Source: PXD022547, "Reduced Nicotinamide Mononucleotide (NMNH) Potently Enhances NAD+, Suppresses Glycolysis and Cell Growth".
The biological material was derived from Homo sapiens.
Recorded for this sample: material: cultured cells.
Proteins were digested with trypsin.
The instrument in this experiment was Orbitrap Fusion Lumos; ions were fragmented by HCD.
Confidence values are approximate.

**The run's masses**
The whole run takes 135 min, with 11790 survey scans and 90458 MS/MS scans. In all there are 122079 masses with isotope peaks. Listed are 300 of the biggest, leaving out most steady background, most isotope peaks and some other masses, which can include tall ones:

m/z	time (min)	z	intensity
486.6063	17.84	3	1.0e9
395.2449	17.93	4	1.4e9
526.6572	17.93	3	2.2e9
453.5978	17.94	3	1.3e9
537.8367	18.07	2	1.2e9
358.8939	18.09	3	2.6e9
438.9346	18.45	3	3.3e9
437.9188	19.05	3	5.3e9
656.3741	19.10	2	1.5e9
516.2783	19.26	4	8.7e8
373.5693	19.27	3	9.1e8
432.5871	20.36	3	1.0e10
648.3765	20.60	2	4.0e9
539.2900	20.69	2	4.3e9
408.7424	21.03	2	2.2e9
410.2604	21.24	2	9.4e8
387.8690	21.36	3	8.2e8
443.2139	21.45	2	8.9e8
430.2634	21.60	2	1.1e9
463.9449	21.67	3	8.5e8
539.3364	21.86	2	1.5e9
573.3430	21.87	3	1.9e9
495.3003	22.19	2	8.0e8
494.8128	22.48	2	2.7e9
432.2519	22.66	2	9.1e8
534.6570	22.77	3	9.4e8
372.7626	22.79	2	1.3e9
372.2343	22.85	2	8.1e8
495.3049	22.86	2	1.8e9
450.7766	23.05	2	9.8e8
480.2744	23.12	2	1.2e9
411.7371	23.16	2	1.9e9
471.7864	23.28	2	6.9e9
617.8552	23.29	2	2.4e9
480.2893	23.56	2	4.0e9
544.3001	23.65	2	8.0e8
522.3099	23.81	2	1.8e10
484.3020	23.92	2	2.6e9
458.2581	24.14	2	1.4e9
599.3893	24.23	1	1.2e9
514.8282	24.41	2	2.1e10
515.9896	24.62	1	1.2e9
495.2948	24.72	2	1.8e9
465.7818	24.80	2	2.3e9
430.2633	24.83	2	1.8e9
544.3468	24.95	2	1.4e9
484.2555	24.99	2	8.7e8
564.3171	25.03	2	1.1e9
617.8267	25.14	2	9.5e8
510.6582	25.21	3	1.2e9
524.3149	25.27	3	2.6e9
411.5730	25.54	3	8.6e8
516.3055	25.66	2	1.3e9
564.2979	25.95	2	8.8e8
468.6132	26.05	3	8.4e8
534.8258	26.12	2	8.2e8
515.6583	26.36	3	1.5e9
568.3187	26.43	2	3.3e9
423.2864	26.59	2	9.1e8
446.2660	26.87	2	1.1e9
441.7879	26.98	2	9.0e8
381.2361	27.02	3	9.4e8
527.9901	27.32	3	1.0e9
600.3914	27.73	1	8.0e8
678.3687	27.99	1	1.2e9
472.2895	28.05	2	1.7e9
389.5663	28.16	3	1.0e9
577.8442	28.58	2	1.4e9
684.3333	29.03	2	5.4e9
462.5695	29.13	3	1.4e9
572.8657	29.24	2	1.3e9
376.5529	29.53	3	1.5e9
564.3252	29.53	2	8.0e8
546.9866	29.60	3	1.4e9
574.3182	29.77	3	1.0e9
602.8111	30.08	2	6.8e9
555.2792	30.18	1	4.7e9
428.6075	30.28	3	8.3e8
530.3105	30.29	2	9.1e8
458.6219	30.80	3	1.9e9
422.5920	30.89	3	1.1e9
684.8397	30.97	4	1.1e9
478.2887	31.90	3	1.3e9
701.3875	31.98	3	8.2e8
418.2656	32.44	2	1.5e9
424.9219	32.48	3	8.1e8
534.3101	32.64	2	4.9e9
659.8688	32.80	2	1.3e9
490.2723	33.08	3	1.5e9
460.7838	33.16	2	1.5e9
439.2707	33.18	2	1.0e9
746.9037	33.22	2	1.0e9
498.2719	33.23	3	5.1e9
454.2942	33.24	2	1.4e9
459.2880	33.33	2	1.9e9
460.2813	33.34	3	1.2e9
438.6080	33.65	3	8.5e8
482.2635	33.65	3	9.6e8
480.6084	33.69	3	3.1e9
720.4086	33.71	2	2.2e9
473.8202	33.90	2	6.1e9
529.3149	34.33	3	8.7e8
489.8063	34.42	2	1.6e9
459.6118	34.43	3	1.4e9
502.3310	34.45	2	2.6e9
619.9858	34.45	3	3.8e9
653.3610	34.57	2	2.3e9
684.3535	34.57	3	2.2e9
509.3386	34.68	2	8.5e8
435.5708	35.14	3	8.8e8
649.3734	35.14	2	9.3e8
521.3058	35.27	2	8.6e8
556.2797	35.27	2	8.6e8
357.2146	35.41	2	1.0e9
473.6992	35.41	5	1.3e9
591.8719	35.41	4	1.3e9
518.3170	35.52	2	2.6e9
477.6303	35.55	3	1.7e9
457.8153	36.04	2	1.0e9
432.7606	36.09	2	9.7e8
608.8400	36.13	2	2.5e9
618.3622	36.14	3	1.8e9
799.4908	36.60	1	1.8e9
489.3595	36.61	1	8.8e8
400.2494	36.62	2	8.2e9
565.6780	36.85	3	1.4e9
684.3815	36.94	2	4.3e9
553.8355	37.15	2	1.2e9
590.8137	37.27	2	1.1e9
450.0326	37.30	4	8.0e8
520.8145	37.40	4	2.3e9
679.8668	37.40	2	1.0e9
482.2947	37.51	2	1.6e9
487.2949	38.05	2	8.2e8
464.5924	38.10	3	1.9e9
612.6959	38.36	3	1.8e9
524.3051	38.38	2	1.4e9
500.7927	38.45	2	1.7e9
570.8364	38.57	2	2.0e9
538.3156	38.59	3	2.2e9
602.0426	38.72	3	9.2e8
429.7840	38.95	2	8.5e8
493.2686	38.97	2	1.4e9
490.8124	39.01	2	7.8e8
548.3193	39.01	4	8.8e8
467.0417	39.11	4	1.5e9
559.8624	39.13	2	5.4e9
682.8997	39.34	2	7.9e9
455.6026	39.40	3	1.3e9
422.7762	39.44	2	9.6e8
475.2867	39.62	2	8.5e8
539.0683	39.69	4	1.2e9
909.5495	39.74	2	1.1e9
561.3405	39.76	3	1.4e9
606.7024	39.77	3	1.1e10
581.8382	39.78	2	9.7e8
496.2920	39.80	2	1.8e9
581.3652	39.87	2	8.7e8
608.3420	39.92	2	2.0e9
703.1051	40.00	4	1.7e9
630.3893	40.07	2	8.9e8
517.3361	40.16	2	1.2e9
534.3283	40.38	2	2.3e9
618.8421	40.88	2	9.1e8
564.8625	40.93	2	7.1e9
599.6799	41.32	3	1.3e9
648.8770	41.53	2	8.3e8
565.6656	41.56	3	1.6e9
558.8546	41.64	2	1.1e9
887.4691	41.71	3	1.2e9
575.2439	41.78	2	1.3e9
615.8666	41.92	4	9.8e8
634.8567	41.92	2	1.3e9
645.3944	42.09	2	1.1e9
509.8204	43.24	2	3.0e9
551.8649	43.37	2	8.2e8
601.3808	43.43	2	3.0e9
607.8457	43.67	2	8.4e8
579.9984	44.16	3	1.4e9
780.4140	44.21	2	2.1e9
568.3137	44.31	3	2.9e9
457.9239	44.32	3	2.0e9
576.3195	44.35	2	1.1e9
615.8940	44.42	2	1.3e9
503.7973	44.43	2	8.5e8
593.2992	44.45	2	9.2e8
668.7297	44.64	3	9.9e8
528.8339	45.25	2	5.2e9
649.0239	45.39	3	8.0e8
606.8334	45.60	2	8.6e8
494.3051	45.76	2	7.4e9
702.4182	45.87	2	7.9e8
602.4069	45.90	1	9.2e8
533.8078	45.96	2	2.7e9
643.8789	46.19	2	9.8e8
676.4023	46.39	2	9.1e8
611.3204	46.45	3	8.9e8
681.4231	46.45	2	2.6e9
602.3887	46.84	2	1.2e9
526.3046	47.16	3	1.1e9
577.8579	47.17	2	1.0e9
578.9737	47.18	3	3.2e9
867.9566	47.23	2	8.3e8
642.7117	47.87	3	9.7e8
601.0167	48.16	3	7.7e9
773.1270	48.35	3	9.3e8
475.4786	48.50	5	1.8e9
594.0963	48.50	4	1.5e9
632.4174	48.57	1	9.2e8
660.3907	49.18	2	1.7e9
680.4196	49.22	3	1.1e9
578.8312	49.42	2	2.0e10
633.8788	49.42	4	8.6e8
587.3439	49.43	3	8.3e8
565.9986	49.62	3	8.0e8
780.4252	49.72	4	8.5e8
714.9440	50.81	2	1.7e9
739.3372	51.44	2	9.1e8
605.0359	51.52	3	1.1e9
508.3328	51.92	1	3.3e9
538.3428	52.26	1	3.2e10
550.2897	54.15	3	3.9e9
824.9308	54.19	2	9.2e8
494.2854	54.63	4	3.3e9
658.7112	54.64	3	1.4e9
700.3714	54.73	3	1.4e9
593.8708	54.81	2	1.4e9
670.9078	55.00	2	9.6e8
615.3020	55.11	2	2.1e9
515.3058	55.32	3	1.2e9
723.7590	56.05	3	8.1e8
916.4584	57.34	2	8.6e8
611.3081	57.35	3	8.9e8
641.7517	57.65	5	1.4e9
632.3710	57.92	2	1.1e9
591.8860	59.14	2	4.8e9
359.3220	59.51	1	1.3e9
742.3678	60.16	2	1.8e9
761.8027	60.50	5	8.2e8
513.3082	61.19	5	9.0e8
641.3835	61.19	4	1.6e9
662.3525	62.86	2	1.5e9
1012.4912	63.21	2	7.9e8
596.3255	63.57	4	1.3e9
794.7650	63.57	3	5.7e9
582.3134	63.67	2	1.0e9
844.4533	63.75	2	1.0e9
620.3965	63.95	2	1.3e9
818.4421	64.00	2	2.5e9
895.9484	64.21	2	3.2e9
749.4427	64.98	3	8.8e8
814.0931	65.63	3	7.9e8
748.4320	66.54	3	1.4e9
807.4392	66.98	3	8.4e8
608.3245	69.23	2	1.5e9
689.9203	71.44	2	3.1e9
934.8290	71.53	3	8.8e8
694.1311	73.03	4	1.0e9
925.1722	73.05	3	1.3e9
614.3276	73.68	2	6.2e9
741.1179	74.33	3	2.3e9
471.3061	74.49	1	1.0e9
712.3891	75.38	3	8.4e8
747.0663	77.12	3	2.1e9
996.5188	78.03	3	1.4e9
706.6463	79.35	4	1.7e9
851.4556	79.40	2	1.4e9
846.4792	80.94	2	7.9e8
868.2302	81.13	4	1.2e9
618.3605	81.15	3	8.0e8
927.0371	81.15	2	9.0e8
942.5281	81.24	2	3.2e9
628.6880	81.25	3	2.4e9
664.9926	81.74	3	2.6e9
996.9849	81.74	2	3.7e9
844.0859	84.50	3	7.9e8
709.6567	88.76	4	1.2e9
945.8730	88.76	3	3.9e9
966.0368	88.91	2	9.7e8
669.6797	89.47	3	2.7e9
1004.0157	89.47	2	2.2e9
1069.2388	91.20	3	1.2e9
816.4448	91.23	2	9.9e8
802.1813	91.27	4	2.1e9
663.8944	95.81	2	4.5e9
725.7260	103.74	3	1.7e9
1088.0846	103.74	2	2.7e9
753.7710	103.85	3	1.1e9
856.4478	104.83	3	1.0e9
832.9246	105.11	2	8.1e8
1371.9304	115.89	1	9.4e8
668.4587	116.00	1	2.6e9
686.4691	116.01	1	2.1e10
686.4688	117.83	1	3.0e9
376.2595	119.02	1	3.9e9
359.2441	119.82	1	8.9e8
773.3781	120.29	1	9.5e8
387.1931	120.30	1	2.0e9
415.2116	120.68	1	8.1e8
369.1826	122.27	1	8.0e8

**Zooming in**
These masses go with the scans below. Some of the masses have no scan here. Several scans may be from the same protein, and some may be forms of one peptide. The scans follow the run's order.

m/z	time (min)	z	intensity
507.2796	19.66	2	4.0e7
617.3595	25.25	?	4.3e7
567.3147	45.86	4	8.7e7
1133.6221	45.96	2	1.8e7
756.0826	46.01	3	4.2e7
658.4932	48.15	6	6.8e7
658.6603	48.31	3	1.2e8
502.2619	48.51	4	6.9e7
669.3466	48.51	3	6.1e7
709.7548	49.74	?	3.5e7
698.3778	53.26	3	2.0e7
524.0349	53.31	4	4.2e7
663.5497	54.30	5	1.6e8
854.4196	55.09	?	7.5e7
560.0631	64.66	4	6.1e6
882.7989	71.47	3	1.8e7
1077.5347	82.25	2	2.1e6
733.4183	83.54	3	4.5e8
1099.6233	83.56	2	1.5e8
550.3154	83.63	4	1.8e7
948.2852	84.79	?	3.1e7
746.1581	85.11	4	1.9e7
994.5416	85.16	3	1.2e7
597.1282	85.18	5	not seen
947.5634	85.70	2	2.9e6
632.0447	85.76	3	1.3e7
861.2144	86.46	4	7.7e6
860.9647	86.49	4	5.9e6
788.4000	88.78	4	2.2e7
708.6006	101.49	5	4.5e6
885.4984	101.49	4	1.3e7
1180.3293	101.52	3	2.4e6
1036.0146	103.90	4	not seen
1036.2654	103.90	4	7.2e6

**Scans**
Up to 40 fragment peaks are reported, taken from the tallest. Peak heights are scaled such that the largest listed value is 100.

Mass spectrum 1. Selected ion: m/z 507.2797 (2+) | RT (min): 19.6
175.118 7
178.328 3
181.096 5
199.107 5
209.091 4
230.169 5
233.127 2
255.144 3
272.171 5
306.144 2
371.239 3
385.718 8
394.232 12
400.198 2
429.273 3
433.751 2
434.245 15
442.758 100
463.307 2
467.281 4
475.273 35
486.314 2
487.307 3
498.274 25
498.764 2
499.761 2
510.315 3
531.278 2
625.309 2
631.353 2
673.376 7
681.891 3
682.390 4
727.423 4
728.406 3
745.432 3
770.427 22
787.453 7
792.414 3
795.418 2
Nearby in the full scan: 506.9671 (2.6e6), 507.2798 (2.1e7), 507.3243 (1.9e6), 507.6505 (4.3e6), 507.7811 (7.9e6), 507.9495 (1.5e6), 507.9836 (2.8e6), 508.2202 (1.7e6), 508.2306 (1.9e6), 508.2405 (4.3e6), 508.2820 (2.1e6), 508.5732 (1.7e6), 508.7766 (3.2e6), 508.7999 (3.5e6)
Candidates, best first:
1) EPPYRVPR - high
Labelled peaks: 175.118 y1, 199.107 a2, 209.091 b2-H2O, 255.144 y2-NH3, 272.171 y2, 306.144 b3-H2O, 371.239 y3, 385.718 y6-NH3 2+, 394.232 y6 2+, 434.245 y7-NH3 2+, 442.758 y7 2+, 498.274 precursor-H2O 2+, 498.764 precursor-NH3 2+, 510.315 y4-NH3, 625.309 b5-H2O, 673.376 y5-NH3, 770.427 y6-NH3, 787.453 y6

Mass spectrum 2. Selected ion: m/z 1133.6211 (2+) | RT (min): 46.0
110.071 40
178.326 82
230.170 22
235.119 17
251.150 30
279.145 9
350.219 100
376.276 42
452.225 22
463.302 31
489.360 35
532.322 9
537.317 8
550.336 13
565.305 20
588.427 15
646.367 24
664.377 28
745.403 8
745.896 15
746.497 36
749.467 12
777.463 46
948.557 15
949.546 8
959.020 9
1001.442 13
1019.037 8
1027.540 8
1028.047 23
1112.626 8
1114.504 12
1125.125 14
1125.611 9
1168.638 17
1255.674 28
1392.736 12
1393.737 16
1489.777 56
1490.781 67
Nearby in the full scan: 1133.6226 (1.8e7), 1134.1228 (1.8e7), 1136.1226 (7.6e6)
Candidates, best first:
1) VIHLSNLPHSGYSDSAVLK(tmt) - high
Labelled peaks: 110.071 immonium H, 230.170 tag ion, 235.119 int(PH), 251.150 int(IH), 350.219 b3, 376.276 y1, 452.225 int(HLSN), 463.302 b4, 489.360 y2, 532.322 b5-H2O, 550.336 b5, 588.427 y3, 646.367 b6-H2O, 664.377 b6, 745.403 y12 2+, 746.497 y5, 749.467 a7, 777.463 b7, 948.557 y7, 959.020 y16 2+, 1019.037 y17-NH3 2+, 1027.540 y17 2+, 1125.125 precursor-NH3 2+, 1168.638 y9, 1255.674 y10, 1392.736 y11, 1393.737 y11 13C, 1489.777 y12, 1490.781 y12 13C

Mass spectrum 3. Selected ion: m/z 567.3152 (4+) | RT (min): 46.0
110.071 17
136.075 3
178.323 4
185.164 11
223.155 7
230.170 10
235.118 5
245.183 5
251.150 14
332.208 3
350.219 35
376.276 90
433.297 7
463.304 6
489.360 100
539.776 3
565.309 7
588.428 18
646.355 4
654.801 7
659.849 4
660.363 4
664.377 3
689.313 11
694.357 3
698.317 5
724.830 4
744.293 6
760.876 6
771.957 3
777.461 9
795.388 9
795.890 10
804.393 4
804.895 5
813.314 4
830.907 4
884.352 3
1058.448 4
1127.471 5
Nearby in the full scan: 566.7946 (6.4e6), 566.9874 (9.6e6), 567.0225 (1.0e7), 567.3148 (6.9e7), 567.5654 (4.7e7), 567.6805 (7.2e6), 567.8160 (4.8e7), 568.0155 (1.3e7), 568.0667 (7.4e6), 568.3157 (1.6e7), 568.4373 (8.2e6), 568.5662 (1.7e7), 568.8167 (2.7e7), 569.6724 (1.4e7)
The same neutral mass as scan 2, at another charge and at about the same time. Recurring here: that scan's b3, b4, b6, b7, y1, y2 and y3.
Candidates, best first:
1) VIHLSNLPHSGYSDSAVLK(tmt) - high
Labelled peaks: 110.071 immonium H, 136.075 immonium Y, 185.164 a2, 223.155 int(IH-CO), 230.170 tag ion, 235.118 int(PH), 245.183 y2 2+, 251.150 int(IH), 332.208 b3-H2O, 350.219 b3, 376.276 y1, 463.304 b4, 489.360 y2, 588.428 y3, 659.849 b12 2+, 664.377 b6, 694.357 b13-H2O 2+, 760.876 b14 2+, 777.461 b7, 795.388 b15-H2O 2+, 795.890 b15-H2O 2+ 13C, 804.393 b15 2+, 804.895 b15 2+ 13C, 830.907 b16-H2O 2+

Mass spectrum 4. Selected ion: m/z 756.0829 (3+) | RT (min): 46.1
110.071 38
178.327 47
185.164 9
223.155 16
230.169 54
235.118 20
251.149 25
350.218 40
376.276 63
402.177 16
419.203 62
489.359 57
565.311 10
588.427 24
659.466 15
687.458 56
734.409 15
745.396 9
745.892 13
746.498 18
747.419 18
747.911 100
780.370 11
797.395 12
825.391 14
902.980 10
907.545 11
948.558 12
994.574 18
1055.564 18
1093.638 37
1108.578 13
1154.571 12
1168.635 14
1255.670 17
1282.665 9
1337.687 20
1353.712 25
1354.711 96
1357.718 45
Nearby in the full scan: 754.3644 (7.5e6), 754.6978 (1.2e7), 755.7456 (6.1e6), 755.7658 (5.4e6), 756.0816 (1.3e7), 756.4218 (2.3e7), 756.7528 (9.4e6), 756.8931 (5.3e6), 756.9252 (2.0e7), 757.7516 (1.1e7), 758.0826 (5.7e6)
Same neutral mass as scan 2, in a different charge state and at about the same time. Recurring here: that scan's y1, y2, y3, y5, y7, y9, y10 and y12 2+.
Candidates, best first:
1) VIHLSNLPHSGYSDSAVLK(tmt) - high
Labelled peaks: 110.071 immonium H, 185.164 a2, 230.169 tag ion, 350.218 b3, 376.276 y1, 489.359 y2, 588.427 y3, 659.466 y4, 745.396 y12 2+, 745.892 y12 2+ 13C, 746.498 y5, 948.558 y7, 1168.635 y9, 1255.670 y10

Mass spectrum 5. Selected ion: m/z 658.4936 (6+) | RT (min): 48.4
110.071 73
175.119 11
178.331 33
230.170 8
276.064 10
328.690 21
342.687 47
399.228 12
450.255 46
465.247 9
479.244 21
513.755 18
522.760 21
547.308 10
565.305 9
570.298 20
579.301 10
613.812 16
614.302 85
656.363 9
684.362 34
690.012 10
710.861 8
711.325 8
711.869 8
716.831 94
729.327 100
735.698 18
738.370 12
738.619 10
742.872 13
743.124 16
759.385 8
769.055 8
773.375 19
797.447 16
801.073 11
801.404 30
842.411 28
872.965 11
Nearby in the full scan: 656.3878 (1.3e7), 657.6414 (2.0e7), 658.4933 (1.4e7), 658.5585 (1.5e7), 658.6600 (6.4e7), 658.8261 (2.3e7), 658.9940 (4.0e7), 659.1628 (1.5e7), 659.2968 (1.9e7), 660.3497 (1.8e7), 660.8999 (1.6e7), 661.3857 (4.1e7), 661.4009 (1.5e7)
Candidates, best first:
1) (tmt)-GYPHLC(cam)SIC(cam)DLPVHSNK(tmt)EWSQHIN(deam)GASHSR - high
Labelled peaks: 110.071 immonium H, 175.119 y1, 230.170 tag ion, 276.064 int(C(cam)D), 342.687 b4 2+, 399.228 b5 2+, 450.255 b2, 479.244 b6 2+, 513.755 b7-H2O 2+, 522.760 b7 2+, 547.308 b3, 570.298 b8-H2O 2+, 579.301 b8 2+, 614.302 y6, 684.362 b4, 690.012 y16 3+, 716.831 b10 2+, 729.327 y7, 735.698 y17 3+, 773.375 b11 2+, 797.447 b5, 801.073 y19 3+, 801.404 y19 3+ 13C, 842.411 y8

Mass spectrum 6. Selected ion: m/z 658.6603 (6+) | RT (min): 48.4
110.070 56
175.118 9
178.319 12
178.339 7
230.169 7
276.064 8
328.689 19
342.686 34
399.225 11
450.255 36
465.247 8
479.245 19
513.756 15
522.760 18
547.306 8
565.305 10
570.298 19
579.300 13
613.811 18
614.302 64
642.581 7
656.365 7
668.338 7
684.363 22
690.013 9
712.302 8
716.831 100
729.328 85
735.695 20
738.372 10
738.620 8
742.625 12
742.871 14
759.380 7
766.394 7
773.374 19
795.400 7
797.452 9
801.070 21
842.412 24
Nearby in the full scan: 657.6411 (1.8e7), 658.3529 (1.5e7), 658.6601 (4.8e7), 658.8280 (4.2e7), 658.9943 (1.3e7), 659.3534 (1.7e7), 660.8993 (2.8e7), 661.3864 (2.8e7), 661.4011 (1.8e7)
Candidates, best first:
1) (tmt)-GYPHLC(cam)SIC(cam)DLPVHSNK(tmt)EWSQHIN(deam)GASHSR as its M+1 isotope - fairly high
Labelled peaks: 110.070 immonium H, 175.118 y1, 230.169 tag ion, 276.064 int(C(cam)D), 342.686 b4 2+, 399.225 b5 2+, 450.255 b2, 479.245 b6 2+, 513.756 b7-H2O 2+, 522.760 b7 2+, 547.306 b3, 570.298 b8-H2O 2+, 579.300 b8 2+, 614.302 y6, 684.363 b4, 690.013 y16 3+, 712.302 y7-NH3, 716.831 b10 2+, 729.328 y7, 735.695 y17 3+, 773.374 b11 2+, 797.452 b5, 801.070 y19 3+, 842.412 y8

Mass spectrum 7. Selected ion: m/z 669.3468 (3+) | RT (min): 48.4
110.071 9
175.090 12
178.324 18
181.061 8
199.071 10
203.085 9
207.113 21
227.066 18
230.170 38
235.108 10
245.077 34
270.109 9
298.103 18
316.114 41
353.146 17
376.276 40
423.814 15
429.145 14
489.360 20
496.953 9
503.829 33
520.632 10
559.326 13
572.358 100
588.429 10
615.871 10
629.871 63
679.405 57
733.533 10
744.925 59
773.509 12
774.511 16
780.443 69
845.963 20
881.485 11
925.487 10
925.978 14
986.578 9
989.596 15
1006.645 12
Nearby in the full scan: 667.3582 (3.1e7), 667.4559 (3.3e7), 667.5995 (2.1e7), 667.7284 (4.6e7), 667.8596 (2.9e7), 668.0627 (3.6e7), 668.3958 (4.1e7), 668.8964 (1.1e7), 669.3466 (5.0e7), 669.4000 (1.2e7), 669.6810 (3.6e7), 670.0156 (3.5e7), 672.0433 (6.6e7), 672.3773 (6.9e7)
Candidates, best first:
1) EDAMAMVDHC(cam)LK(tmt)K(tmt) - high
Labelled peaks: 110.071 immonium H, 175.090 int(AM-CO), 203.085 int(AM), 227.066 b2-H2O, 230.170 tag ion, 245.077 b2, 298.103 b3-H2O, 316.114 b3, 376.276 y1, 423.814 y3 2+, 429.145 b4-H2O, 503.829 y4 2+, 572.358 y5 2+, 629.871 y6 2+, 679.405 y7 2+, 733.533 y2, 744.925 y8 2+, 780.443 y9 2+, 845.963 y10 2+, 881.485 y11 2+, 1006.645 y4

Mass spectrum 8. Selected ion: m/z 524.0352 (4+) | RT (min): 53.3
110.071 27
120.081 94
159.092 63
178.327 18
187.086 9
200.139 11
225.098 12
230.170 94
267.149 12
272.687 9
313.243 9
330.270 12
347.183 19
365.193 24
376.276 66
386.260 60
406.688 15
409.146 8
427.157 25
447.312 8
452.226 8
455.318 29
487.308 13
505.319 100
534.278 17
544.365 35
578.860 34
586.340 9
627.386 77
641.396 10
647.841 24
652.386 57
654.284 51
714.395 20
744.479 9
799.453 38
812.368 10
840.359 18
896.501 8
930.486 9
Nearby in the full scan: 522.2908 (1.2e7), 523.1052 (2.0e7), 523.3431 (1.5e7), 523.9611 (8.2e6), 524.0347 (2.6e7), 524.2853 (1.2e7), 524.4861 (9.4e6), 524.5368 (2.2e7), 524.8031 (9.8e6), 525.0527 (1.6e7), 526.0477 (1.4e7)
Candidates, best first:
1) NIHSSDWPK(tmt)FFEK(tmt) - high
Labelled peaks: 110.071 immonium H, 120.081 immonium F, 159.092 immonium W, 200.139 a2, 225.098 int(HS), 230.170 tag ion, 347.183 b3-H2O, 365.193 b3, 376.276 y1, 427.157 int(HSSD), 452.226 b4, 455.318 int(PK(tmt)), 487.308 y2-H2O, 505.319 y2, 578.860 y5 2+, 627.386 y6 2+, 641.396 int(WPK(tmt)), 647.841 b9 2+, 652.386 y3, 654.284 b6, 799.453 y4, 812.368 a7, 840.359 b7

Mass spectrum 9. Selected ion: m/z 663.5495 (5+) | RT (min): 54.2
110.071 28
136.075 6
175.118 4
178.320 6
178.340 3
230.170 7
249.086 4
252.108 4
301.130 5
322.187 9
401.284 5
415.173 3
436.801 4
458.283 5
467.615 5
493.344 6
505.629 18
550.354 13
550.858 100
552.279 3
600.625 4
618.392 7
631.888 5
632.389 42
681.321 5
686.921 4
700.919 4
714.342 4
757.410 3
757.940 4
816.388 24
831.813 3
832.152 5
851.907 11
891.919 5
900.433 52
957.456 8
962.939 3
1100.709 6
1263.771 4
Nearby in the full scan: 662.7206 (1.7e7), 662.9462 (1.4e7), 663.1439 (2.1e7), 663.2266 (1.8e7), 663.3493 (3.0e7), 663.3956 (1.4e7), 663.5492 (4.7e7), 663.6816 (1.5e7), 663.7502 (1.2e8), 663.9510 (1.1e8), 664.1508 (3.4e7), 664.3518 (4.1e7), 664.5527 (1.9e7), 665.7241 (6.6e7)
Candidates, best first:
1) (tmt)-K(tmt)LTALDYHNPAGFNC(cam)K(tmt)DETEFR - high
Labelled peaks: 110.071 immonium H, 136.075 immonium Y, 175.118 y1, 230.170 tag ion, 252.108 int(HN), 301.130 int(YH), 322.187 y2, 401.284 b3 2+, 415.173 int(YHN), 436.801 b4 2+, 467.615 b8 3+, 493.344 b5 2+, 505.629 b9 3+, 550.858 b6 2+, 552.279 y4, 600.625 y13 3+, 632.389 b7 2+, 681.321 y5, 700.919 b8 2+, 714.342 y9 2+, 757.940 b9 2+, 816.388 y11 2+, 851.907 y12 2+, 891.919 y13-NH3 2+, 900.433 y13 2+, 957.456 y14 2+, 1100.709 b6, 1263.771 b7

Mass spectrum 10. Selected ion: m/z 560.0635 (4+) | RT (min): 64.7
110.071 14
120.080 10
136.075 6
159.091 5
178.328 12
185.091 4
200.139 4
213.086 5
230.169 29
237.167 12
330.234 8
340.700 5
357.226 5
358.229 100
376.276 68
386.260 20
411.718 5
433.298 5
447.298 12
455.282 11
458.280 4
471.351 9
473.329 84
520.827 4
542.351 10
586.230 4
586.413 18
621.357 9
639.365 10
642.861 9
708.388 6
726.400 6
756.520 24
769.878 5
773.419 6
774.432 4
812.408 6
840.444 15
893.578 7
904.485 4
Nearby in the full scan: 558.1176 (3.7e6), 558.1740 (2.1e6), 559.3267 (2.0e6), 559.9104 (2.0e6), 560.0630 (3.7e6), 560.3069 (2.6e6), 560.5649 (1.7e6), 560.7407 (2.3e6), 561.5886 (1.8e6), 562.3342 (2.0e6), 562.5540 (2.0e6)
Candidates, best first:
1) (tmt)-GAPPSSNIEDFHGLLPK(tmt) - high
Labelled peaks: 110.071 immonium H, 120.080 immonium F, 185.091 int(PS), 230.169 tag ion, 237.167 y2 2+, 330.234 a2, 358.229 b2, 376.276 y1, 455.282 b3, 473.329 y2, 520.827 y7 2+, 586.413 y3, 621.357 b5-H2O, 639.365 b5, 642.861 y9 2+, 708.388 b6-H2O, 726.400 b6, 756.520 y5, 769.878 b13 2+, 840.444 b7, 893.578 y6

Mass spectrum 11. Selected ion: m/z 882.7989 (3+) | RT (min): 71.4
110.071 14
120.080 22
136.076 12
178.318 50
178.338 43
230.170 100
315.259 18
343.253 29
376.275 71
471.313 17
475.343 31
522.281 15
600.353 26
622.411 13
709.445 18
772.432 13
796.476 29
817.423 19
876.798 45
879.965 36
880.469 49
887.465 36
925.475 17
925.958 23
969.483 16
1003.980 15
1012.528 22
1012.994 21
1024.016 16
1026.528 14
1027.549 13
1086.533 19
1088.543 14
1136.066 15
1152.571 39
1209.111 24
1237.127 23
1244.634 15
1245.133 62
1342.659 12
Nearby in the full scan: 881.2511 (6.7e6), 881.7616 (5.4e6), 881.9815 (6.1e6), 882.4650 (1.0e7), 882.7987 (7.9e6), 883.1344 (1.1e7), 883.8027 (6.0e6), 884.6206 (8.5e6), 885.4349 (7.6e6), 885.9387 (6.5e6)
Candidates, best first: unassigned

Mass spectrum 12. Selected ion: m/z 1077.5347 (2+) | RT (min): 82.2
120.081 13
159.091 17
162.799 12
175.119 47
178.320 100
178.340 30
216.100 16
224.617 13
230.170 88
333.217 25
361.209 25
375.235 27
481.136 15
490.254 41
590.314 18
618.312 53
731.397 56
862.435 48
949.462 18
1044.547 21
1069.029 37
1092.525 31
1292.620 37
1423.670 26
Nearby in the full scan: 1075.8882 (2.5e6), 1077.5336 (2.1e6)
Candidates, best first:
1) (tmt)-MEQLMSITQEETESLR - high
Labelled peaks: 175.119 y1, 230.170 tag ion, 333.217 a1, 361.209 b1, 375.235 y3, 490.254 b2, 590.314 a3, 618.312 b3, 731.397 b4, 862.435 b5, 949.462 b6, 1044.547 b7-H2O, 1069.029 precursor-NH3 2+, 1092.525 y9, 1292.620 y11, 1423.670 y12

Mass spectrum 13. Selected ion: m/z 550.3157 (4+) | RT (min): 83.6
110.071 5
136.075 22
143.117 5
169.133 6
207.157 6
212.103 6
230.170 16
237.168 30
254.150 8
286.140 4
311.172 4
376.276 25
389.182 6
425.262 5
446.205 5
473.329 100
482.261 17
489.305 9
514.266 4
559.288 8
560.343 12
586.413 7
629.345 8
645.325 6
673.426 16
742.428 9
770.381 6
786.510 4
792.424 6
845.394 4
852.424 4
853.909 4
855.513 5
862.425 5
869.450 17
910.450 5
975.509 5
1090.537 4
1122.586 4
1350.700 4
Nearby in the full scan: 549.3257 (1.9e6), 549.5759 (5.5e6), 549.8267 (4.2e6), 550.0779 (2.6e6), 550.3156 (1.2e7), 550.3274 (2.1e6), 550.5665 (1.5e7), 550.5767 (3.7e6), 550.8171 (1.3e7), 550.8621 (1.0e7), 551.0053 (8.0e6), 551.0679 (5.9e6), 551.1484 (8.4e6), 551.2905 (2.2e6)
Candidates, best first:
1) IGPYQPNVPVGIDYVIPK(tmt) - fairly high
Labelled peaks: 136.075 immonium Y, 143.117 a2, 212.103 int(PN), 230.170 tag ion, 237.168 y2 2+, 254.150 int(PVG), 286.140 int(GID), 311.172 int(PNV), 376.276 y1, 389.182 int(PYQ), 446.205 int(GPYQ), 473.329 y2, 482.261 int(PVGID), 559.288 b5, 586.413 y3, 645.325 int(PVGIDY), 770.381 b7, 852.424 b8-NH3, 869.450 b8, 1122.586 b11, 1350.700 b13

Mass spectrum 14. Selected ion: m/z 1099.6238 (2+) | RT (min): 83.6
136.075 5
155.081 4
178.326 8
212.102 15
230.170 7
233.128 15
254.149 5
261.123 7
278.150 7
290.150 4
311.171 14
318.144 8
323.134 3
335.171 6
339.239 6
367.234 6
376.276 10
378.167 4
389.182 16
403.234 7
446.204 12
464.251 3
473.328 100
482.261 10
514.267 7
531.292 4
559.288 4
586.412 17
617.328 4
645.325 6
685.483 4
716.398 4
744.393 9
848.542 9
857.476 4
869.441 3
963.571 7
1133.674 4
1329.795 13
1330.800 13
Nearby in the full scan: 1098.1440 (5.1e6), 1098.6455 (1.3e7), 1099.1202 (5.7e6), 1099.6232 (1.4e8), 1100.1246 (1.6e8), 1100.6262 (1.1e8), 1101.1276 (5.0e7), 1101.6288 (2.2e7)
The same neutral mass as scan 13, at another charge and at about the same time. Recurring here: that scan's b5, y1, y2 and y3.
Candidates, best first:
1) IGPYQPNVPVGIDYVIPK(tmt) - high
Labelled peaks: 136.075 immonium Y, 155.081 int(GP), 212.102 int(PN), 230.170 tag ion, 233.128 int(PY-CO), 254.149 int(PVG), 261.123 int(PY), 311.171 int(PNV), 318.144 int(GPY), 367.234 int(PVGI), 376.276 y1, 378.167 int(DYV), 389.182 int(PYQ), 446.204 int(GPYQ), 473.328 y2, 482.261 int(PVGID), 531.292 a5, 559.288 b5, 586.412 y3, 645.325 int(PVGIDY), 685.483 y4, 848.542 y5, 963.571 y6, 1133.674 y8, 1329.795 y10, 1330.800 y10 13C

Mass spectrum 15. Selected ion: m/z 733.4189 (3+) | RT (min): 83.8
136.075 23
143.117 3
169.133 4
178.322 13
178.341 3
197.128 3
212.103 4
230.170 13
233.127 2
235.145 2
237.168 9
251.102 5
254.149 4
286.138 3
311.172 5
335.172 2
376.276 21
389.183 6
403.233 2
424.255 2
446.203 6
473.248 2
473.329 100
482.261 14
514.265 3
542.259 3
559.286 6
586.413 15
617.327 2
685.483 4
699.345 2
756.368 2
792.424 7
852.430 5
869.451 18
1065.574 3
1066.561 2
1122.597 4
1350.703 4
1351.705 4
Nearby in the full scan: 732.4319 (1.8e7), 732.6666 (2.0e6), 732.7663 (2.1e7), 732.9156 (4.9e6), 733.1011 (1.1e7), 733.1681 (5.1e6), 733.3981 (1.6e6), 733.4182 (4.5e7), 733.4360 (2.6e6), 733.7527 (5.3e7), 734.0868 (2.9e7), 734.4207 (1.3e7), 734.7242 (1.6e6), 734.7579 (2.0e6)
The same neutral mass as scan 13, at another charge and at about the same time. Shared peaks include that scan's b5, b8, b11, b13, y1, y2, y2 2+ and y3.
Candidates, best first:
1) IGPYQPNVPVGIDYVIPK(tmt) - high
Labelled peaks: 136.075 immonium Y, 143.117 a2, 169.133 int(VP-CO), 197.128 int(VP), 212.103 int(PN), 230.170 tag ion, 237.168 y2 2+, 254.149 int(PVG), 286.138 int(GID), 311.172 int(PNV), 376.276 y1, 389.183 int(PYQ), 446.203 int(GPYQ), 473.329 y2, 482.261 int(PVGID), 542.259 b5-NH3, 559.286 b5, 586.413 y3, 685.483 y4, 699.345 int(PYQPNV), 852.430 b8-NH3, 869.451 b8, 1065.574 b10, 1122.597 b11, 1350.703 b13, 1351.705 b13 13C

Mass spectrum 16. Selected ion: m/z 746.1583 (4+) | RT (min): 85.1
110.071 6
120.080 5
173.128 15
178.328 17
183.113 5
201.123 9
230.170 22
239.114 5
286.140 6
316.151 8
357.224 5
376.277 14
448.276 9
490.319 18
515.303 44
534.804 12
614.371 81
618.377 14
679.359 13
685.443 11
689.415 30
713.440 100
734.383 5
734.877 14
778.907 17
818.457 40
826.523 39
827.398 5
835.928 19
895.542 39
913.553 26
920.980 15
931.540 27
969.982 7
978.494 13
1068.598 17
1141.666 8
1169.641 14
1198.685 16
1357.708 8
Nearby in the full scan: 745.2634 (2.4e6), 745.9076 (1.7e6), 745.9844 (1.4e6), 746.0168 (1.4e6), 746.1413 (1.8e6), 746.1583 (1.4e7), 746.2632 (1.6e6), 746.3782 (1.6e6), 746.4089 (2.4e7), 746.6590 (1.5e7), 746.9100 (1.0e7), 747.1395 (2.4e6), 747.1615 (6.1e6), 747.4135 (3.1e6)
Candidates, best first:
1) (tmt)-IGDVVLSIDGINAQGMTHLEAQNK(tmt) - high
Labelled peaks: 110.071 immonium H, 173.128 int(LS-CO), 183.113 int(LS-H2O), 201.123 int(LS), 230.170 tag ion, 239.114 int(TH), 286.140 int(IDG), 316.151 int(SID), 376.277 y1, 490.319 y2, 515.303 b3, 534.804 y7 2+, 614.371 b4, 618.377 y3, 679.359 y10 2+, 685.443 a5, 689.415 y4, 713.440 b5, 734.383 y11-H2O 2+, 734.877 y11-NH3 2+, 778.907 y12 2+, 818.457 y5, 826.523 b6, 835.928 y13 2+, 895.542 b7-H2O, 913.553 b7, 920.980 y15 2+, 931.540 y6, 969.982 y16-NH3 2+, 978.494 y16 2+, 1068.598 y7, 1141.666 b9, 1169.641 y8, 1198.685 b10, 1357.708 y10

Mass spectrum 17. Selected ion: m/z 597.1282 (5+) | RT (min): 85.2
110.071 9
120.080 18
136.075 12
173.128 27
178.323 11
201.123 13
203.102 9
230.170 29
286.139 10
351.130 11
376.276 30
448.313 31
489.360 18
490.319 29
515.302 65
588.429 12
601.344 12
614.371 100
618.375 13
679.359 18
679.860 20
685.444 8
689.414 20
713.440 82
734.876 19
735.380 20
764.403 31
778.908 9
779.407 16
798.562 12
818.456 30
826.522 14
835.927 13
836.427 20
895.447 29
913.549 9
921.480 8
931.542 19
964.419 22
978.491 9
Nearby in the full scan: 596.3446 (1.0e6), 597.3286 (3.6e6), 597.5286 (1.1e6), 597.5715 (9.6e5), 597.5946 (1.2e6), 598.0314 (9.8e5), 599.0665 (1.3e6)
The same neutral mass as scan 16, in a different charge state and at about the same time. Shared peaks include scan 16's y3, y4, y5, y6, y10 2+, y12 2+, y13 2+ and y16 2+.
Candidates, best first:
1) (tmt)-IGDVVLSIDGINAQGMTHLEAQNK(tmt) - high
Labelled peaks: 110.071 immonium H, 173.128 int(LS-CO), 201.123 int(LS), 230.170 tag ion, 286.139 int(IDG), 376.276 y1, 490.319 y2, 515.302 b3, 601.344 y3-NH3, 614.371 b4, 618.375 y3, 679.359 y10 2+, 679.860 y10 2+ 13C, 685.444 a5, 689.414 y4, 713.440 b5, 734.876 y11-NH3 2+, 735.380 y11-NH3 2+ 13C, 778.908 y12 2+, 779.407 y12 2+ 13C, 818.456 y5, 826.522 b6, 835.927 y13 2+, 836.427 y13 2+ 13C, 913.549 b7, 931.542 y6, 978.491 y16 2+

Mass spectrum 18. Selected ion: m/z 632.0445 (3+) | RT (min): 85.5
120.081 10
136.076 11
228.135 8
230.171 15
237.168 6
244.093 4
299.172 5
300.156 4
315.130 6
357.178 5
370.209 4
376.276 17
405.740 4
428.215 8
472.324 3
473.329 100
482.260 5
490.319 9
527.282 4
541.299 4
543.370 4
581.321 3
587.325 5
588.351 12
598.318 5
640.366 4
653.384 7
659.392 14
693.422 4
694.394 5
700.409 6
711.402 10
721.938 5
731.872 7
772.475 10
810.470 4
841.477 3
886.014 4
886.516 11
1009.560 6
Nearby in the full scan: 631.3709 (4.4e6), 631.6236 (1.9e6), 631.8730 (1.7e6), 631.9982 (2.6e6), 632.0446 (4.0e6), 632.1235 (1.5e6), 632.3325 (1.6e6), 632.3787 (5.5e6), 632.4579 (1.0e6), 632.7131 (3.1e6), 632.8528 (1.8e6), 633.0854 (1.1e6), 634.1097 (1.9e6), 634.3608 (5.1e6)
Candidates, best first:
1) INEAIVAVQAIIADPK(tmt) - high
Labelled peaks: 228.135 b2, 230.171 tag ion, 237.168 y2 2+, 244.093 int(NE), 299.172 int(AVQ), 300.156 int(IAD), 315.130 int(NEA), 357.178 b3, 370.209 int(AVQA), 376.276 y1, 428.215 b4, 473.329 y2, 541.299 b5, 588.351 y3, 640.366 b6, 659.392 y4, 711.402 b7, 772.475 y5, 810.470 b8, 1009.560 b10

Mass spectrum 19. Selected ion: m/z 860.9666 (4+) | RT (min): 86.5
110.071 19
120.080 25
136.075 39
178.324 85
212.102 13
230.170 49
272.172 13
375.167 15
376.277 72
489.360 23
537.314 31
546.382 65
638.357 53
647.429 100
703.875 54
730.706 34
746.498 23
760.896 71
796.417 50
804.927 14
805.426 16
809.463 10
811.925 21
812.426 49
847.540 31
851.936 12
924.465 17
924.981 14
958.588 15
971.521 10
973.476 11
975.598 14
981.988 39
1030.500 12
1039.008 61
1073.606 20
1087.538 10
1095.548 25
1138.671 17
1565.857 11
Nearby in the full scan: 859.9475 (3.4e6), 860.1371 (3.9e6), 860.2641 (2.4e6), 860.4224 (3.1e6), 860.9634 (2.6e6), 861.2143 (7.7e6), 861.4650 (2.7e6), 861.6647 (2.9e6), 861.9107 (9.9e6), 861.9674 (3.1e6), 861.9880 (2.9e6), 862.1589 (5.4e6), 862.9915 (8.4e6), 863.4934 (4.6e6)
Candidates, best first:
1) (tmt)-LK(tmt)EEDMAMNAQQDNILYQTVTGLK(tmt) - high
Labelled peaks: 136.075 immonium Y, 230.170 tag ion, 376.277 y1, 489.360 y2, 537.314 b5 2+, 546.382 y3, 638.357 b7 2+, 647.429 y4, 703.875 b8 2+, 746.498 y5, 760.896 b9 2+, 796.417 b10 2+, 847.540 y6, 851.936 b11-NH3 2+, 924.465 b12 2+, 958.588 b4, 973.476 b13-NH3 2+, 975.598 y7, 981.988 b13 2+, 1030.500 b14-NH3 2+, 1039.008 b14 2+, 1095.548 b15 2+, 1138.671 y8

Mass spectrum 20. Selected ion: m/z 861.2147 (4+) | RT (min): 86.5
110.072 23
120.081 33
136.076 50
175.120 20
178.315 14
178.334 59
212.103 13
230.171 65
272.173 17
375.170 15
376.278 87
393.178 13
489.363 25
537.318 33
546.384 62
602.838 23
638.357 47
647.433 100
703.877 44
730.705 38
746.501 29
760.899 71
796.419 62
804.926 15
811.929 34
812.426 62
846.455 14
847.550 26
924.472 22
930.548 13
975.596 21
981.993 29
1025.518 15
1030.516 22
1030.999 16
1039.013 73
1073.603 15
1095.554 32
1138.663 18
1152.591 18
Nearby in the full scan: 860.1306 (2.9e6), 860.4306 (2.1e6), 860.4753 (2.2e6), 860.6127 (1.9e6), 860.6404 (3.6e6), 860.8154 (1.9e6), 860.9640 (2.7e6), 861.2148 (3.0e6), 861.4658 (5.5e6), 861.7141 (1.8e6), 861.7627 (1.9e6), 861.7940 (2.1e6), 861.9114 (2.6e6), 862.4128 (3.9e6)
Candidates, best first:
1) (tmt)-LK(tmt)EEDMAMNAQQDNILYQTVTGLK(tmt) as its M+1 isotope - high
Labelled peaks: 136.076 immonium Y, 230.171 tag ion, 375.170 int(YQT-H2O), 376.278 y1, 393.178 int(YQT), 489.363 y2, 537.318 b5 2+, 546.384 y3, 602.838 b6 2+, 638.357 b7 2+, 647.433 y4, 703.877 b8 2+, 746.501 y5, 760.899 b9 2+, 796.419 b10 2+, 847.550 y6, 924.472 b12 2+, 975.596 y7, 981.993 b13 2+, 1039.013 b14 2+, 1095.554 b15 2+, 1138.663 y8

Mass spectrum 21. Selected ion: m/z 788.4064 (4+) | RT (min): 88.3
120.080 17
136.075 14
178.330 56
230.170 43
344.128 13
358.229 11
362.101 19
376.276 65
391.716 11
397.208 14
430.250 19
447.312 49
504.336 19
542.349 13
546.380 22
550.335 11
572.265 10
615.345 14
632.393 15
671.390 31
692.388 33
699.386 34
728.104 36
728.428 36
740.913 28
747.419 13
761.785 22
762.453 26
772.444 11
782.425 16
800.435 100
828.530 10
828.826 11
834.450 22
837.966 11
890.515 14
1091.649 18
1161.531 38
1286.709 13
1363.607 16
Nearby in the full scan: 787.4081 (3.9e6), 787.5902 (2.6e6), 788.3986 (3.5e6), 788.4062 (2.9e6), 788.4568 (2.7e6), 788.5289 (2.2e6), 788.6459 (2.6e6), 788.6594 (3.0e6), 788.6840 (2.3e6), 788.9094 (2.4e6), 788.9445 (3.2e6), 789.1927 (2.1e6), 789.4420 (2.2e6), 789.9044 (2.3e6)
Candidates, best first:
1) (tmt)-AEPTATMDDMALPPPPPELLSDQQK(tmt) - high
Labelled peaks: 230.170 tag ion, 362.101 int(MDD), 376.276 y1, 430.250 b2, 504.336 y2, 632.393 y3, 671.390 a5, 692.388 y10 2+, 699.386 b5, 740.913 y11 2+, 747.419 y4, 772.444 a6, 782.425 b6-H2O, 800.435 b6, 834.450 y5, 837.966 y13 2+, 1161.531 b9, 1286.709 y9, 1363.607 b11

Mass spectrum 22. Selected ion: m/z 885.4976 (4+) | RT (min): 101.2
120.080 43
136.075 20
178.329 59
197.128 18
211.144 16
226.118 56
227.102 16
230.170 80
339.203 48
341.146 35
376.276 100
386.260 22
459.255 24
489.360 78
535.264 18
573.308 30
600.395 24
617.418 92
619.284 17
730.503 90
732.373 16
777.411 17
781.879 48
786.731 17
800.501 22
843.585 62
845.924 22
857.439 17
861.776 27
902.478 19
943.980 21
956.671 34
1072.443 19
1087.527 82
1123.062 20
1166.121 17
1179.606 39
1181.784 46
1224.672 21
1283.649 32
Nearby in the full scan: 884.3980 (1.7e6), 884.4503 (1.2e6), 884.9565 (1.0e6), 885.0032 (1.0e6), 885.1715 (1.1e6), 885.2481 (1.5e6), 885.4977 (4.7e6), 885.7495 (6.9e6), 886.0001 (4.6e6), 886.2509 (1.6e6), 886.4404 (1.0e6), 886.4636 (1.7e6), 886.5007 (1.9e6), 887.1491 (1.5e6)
Candidates, best first:
1) DLDELSRYPEDK(tmt)ITPENLPQILLQLK(tmt) - fairly high
Labelled peaks: 136.075 immonium Y, 211.144 int(LP), 226.118 int(PQ), 227.102 int(PE), 230.170 tag ion, 339.203 int(LPQ), 341.146 int(PEN), 376.276 y1, 489.360 y2, 600.395 y3-NH3, 617.418 y3, 730.503 y4, 786.731 b18 3+, 843.585 y5, 845.924 b12 2+, 861.776 b20 3+, 902.478 b13 2+, 943.980 b14-H2O 2+, 956.671 y6, 1123.062 b17 2+, 1179.606 b18 2+, 1181.784 y8, 1283.649 b20-NH3 2+

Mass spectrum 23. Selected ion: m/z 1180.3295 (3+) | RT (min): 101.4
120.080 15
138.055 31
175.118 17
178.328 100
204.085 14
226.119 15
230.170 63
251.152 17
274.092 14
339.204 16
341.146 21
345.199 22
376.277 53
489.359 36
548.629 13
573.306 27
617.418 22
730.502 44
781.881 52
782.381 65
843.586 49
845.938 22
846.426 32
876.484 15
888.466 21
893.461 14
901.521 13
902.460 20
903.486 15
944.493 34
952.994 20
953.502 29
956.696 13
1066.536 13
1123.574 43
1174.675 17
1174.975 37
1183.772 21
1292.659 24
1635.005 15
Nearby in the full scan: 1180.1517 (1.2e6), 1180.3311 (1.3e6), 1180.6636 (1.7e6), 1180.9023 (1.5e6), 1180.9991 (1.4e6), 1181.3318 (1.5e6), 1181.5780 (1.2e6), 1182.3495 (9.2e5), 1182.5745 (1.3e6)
The same neutral mass as scan 22, in a different charge state and at about the same time. Shared peaks include that scan's y1, y2, y3, y4 and y5.
Candidates, best first:
1) DLDELSRYPEDK(tmt)ITPENLPQILLQLK(tmt) - fairly high
Labelled peaks: 230.170 tag ion, 339.204 int(LPQ), 341.146 int(PEN), 376.277 y1, 489.359 y2, 617.418 y3, 730.502 y4, 843.586 y5, 893.461 b13-H2O 2+, 952.994 b14 2+, 953.502 b14 2+ 13C, 1635.005 y12

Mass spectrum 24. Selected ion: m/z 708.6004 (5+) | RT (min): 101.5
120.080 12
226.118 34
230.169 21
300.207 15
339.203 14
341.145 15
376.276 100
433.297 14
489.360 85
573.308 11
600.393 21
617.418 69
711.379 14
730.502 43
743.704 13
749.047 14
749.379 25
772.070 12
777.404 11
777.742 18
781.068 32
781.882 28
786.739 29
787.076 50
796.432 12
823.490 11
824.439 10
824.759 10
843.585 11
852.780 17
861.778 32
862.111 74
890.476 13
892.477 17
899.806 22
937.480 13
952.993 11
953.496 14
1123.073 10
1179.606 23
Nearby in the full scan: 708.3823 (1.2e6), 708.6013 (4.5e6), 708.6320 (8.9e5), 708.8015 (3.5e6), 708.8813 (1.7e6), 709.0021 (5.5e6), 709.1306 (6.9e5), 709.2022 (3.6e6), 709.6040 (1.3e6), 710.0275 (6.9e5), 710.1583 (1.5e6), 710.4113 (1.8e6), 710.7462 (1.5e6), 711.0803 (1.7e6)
The same neutral mass as scan 23, in a different charge state and at about the same time. Recurring here: that scan's b14 2+, y1, y2, y3, y4 and y5.
Candidates, best first:
1) DLDELSRYPEDK(tmt)ITPENLPQILLQLK(tmt) - fairly high
Labelled peaks: 226.118 int(PQ), 230.169 tag ion, 339.203 int(LPQ), 341.145 int(PEN), 376.276 y1, 489.360 y2, 600.393 y3-NH3, 617.418 y3, 730.502 y4, 749.047 b17 3+, 749.379 b17 3+ 13C, 786.739 b18 3+, 787.076 b18 3+ 13C, 843.585 y5, 861.778 b20 3+, 862.111 b20 3+ 13C, 952.993 b14 2+, 953.496 b14 2+ 13C, 1123.073 b17 2+, 1179.606 b18 2+

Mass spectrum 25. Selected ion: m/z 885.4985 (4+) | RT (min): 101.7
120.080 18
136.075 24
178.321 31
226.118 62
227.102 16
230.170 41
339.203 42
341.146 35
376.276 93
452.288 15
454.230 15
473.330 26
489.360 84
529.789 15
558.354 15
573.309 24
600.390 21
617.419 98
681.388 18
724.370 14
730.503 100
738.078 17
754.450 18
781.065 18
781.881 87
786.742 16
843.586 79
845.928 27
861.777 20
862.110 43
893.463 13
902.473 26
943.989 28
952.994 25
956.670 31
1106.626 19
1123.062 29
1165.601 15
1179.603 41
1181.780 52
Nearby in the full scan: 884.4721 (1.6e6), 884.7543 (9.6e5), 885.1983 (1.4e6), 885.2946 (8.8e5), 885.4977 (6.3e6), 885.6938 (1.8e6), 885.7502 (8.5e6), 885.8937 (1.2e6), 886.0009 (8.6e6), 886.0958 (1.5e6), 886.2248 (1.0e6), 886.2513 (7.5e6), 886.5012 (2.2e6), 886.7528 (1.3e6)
Same neutral mass as scan 24, in a different charge state and at about the same time. The peaks in common include that scan's b18 2+, b18 3+, b20 3+, y1, y2, y3, y4 and y5.
Candidates, best first:
1) DLDELSRYPEDK(tmt)ITPENLPQILLQLK(tmt) - fairly high
Labelled peaks: 136.075 immonium Y, 226.118 int(PQ), 227.102 int(PE), 230.170 tag ion, 339.203 int(LPQ), 341.146 int(PEN), 376.276 y1, 452.288 int(LPQI), 454.230 int(PENL), 489.360 y2, 600.390 y3-NH3, 617.419 y3, 730.503 y4, 786.742 b18 3+, 843.586 y5, 845.928 b12 2+, 861.777 b20 3+, 862.110 b20 3+ 13C, 893.463 b13-H2O 2+, 902.473 b13 2+, 943.989 b14-H2O 2+, 952.994 b14 2+, 956.670 y6, 1123.062 b17 2+, 1179.603 b18 2+, 1181.780 y8

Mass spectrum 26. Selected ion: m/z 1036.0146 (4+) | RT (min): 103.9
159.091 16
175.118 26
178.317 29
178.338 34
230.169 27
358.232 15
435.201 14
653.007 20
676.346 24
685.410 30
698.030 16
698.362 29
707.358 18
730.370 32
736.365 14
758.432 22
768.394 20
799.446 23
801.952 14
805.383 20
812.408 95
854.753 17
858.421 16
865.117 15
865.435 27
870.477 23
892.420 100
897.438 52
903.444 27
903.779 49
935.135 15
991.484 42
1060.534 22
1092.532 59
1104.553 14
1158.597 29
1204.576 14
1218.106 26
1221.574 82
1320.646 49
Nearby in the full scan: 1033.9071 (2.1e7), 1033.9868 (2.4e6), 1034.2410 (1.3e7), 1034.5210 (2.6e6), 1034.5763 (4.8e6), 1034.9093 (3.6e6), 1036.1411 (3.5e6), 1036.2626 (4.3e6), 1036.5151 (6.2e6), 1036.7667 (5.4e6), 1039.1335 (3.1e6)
Candidates, best first:
1) (tmt)-QVLDNLMDK(tmt)SHC(cam)GYSLDWSLVETVSELQMER - high
Labelled peaks: 159.091 immonium W, 175.118 y1, 230.169 tag ion, 358.232 b1, 435.201 y3, 653.007 b13 3+, 676.346 y5, 685.410 b4, 707.358 b14 3+, 736.365 b15 3+, 758.432 b9 2+, 799.446 b5, 801.952 b10 2+, 805.383 y6, 812.408 b17 3+, 870.477 b11 2+, 892.420 y7, 903.444 b19 3+, 903.779 b19 3+ 13C, 991.484 y8, 1060.534 b14 2+, 1092.532 y9, 1158.597 b8, 1218.106 b17 2+, 1221.574 y10, 1320.646 y11

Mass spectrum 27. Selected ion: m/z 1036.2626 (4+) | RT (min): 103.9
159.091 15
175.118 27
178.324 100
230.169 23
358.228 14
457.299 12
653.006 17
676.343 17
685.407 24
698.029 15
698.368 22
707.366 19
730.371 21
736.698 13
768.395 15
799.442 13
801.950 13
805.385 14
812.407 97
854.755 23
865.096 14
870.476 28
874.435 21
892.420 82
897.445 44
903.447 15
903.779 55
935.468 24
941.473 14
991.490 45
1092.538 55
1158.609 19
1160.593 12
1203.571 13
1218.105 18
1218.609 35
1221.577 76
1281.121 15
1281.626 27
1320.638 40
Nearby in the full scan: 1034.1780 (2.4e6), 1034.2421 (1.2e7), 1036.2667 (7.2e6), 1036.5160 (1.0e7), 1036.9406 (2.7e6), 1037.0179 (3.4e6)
Candidates, best first:
1) (tmt)-QVLDNLMDK(tmt)SHC(cam)GYSLDWSLVETVSELQMER as its M+1 isotope - high
Labelled peaks: 159.091 immonium W, 175.118 y1, 230.169 tag ion, 358.228 b1, 457.299 b2, 653.006 b13 3+, 676.343 y5, 685.407 b4, 707.366 b14 3+, 799.442 b5, 801.950 b10 2+, 805.385 y6, 812.407 b17 3+, 870.476 b11 2+, 874.435 b18 3+, 892.420 y7, 903.447 b19 3+, 903.779 b19 3+ 13C, 991.490 y8, 1092.538 y9, 1158.609 b8, 1160.593 b16 2+, 1203.571 y10-H2O, 1218.105 b17 2+, 1218.609 b17 2+ 13C, 1221.577 y10, 1320.638 y11

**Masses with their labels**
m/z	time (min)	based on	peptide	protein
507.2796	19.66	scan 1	EPPYRVPR	MATR3
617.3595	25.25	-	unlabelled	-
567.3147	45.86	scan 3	VIHLSNLPHSGYSDSAVLK(tmt)	MATR3
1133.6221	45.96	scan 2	VIHLSNLPHSGYSDSAVLK(tmt)	MATR3
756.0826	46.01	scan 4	VIHLSNLPHSGYSDSAVLK(tmt)	MATR3
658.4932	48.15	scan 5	(tmt)-GYPHLC(cam)SIC(cam)DLPVHSNK(tmt)EWSQHIN(deam)GASHSR	MATR3
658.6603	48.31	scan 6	(tmt)-GYPHLC(cam)SIC(cam)DLPVHSNK(tmt)EWSQHIN(deam)GASHSR as its M+1 isotope	MATR3
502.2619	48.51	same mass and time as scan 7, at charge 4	EDAMAMVDHC(cam)LK(tmt)K(tmt)	MATR3
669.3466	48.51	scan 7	EDAMAMVDHC(cam)LK(tmt)K(tmt)	MATR3
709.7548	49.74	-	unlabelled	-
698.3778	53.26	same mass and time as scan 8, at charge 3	NIHSSDWPK(tmt)FFEK(tmt)	RTRAF
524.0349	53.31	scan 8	NIHSSDWPK(tmt)FFEK(tmt)	RTRAF
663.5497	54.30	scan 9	(tmt)-K(tmt)LTALDYHNPAGFNC(cam)K(tmt)DETEFR	RTRAF
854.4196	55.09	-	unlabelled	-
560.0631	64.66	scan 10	(tmt)-GAPPSSNIEDFHGLLPK(tmt)	MATR3
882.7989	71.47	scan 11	unlabelled	-
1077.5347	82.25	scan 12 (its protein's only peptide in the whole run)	(tmt)-MEQLMSITQEETESLR	LRSAM1 (rests on one peptide)
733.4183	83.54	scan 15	IGPYQPNVPVGIDYVIPK(tmt)	MATR3
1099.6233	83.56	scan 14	IGPYQPNVPVGIDYVIPK(tmt)	MATR3
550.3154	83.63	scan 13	IGPYQPNVPVGIDYVIPK(tmt)	MATR3
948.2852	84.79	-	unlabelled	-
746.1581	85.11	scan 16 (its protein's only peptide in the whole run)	(tmt)-IGDVVLSIDGINAQGMTHLEAQNK(tmt)	PDLIM5 (rests on one peptide)
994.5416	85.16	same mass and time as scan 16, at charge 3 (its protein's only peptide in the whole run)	(tmt)-IGDVVLSIDGINAQGMTHLEAQNK(tmt)	PDLIM5 (rests on one peptide)
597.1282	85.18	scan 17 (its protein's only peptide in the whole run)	(tmt)-IGDVVLSIDGINAQGMTHLEAQNK(tmt)	PDLIM5 (rests on one peptide)
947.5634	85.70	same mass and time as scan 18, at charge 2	INEAIVAVQAIIADPK(tmt)	RTRAF
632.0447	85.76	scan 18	INEAIVAVQAIIADPK(tmt)	RTRAF
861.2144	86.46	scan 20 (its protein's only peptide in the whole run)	(tmt)-LK(tmt)EEDMAMNAQQDNILYQTVTGLK(tmt) as its M+1 isotope	RIOK1 (rests on one peptide)
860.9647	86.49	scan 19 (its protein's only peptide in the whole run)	(tmt)-LK(tmt)EEDMAMNAQQDNILYQTVTGLK(tmt)	RIOK1 (rests on one peptide)
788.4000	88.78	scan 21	(tmt)-AEPTATMDDMALPPPPPELLSDQQK(tmt)	RAPH1
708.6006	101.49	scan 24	DLDELSRYPEDK(tmt)ITPENLPQILLQLK(tmt)	MATR3
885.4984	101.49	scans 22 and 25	DLDELSRYPEDK(tmt)ITPENLPQILLQLK(tmt)	MATR3
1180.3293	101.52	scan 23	DLDELSRYPEDK(tmt)ITPENLPQILLQLK(tmt)	MATR3
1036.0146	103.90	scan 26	(tmt)-QVLDNLMDK(tmt)SHC(cam)GYSLDWSLVETVSELQMER	RAPH1
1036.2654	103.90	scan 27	(tmt)-QVLDNLMDK(tmt)SHC(cam)GYSLDWSLVETVSELQMER as its M+1 isotope	RAPH1

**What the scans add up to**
- Scans 1, 2, 3, 4, 5, 6, 7, 10, 13, 14, 15, 22, 23, 24 and 25: 7 peptides of Matrin-3 (MATR3, P43243). These scans cover residues 121-146, 168-175, 271-317, 497-515, 543-555 and 781-798 of its 847 residues.
- Scans 8, 9 and 18: 3 peptides of RNA transcription, translation and transport factor protein (RTRAF, Q9Y224). These scans cover residues 5-26, 50-62 and 219-234 of its 244 residues.
- Scans 21, 26 and 27: 2 peptides of Ras-associated and pleckstrin homology domains-containing protein 1 (RAPH1, Q70E73). These scans cover residues 295-325 and 1191-1215 of its 1250 residues.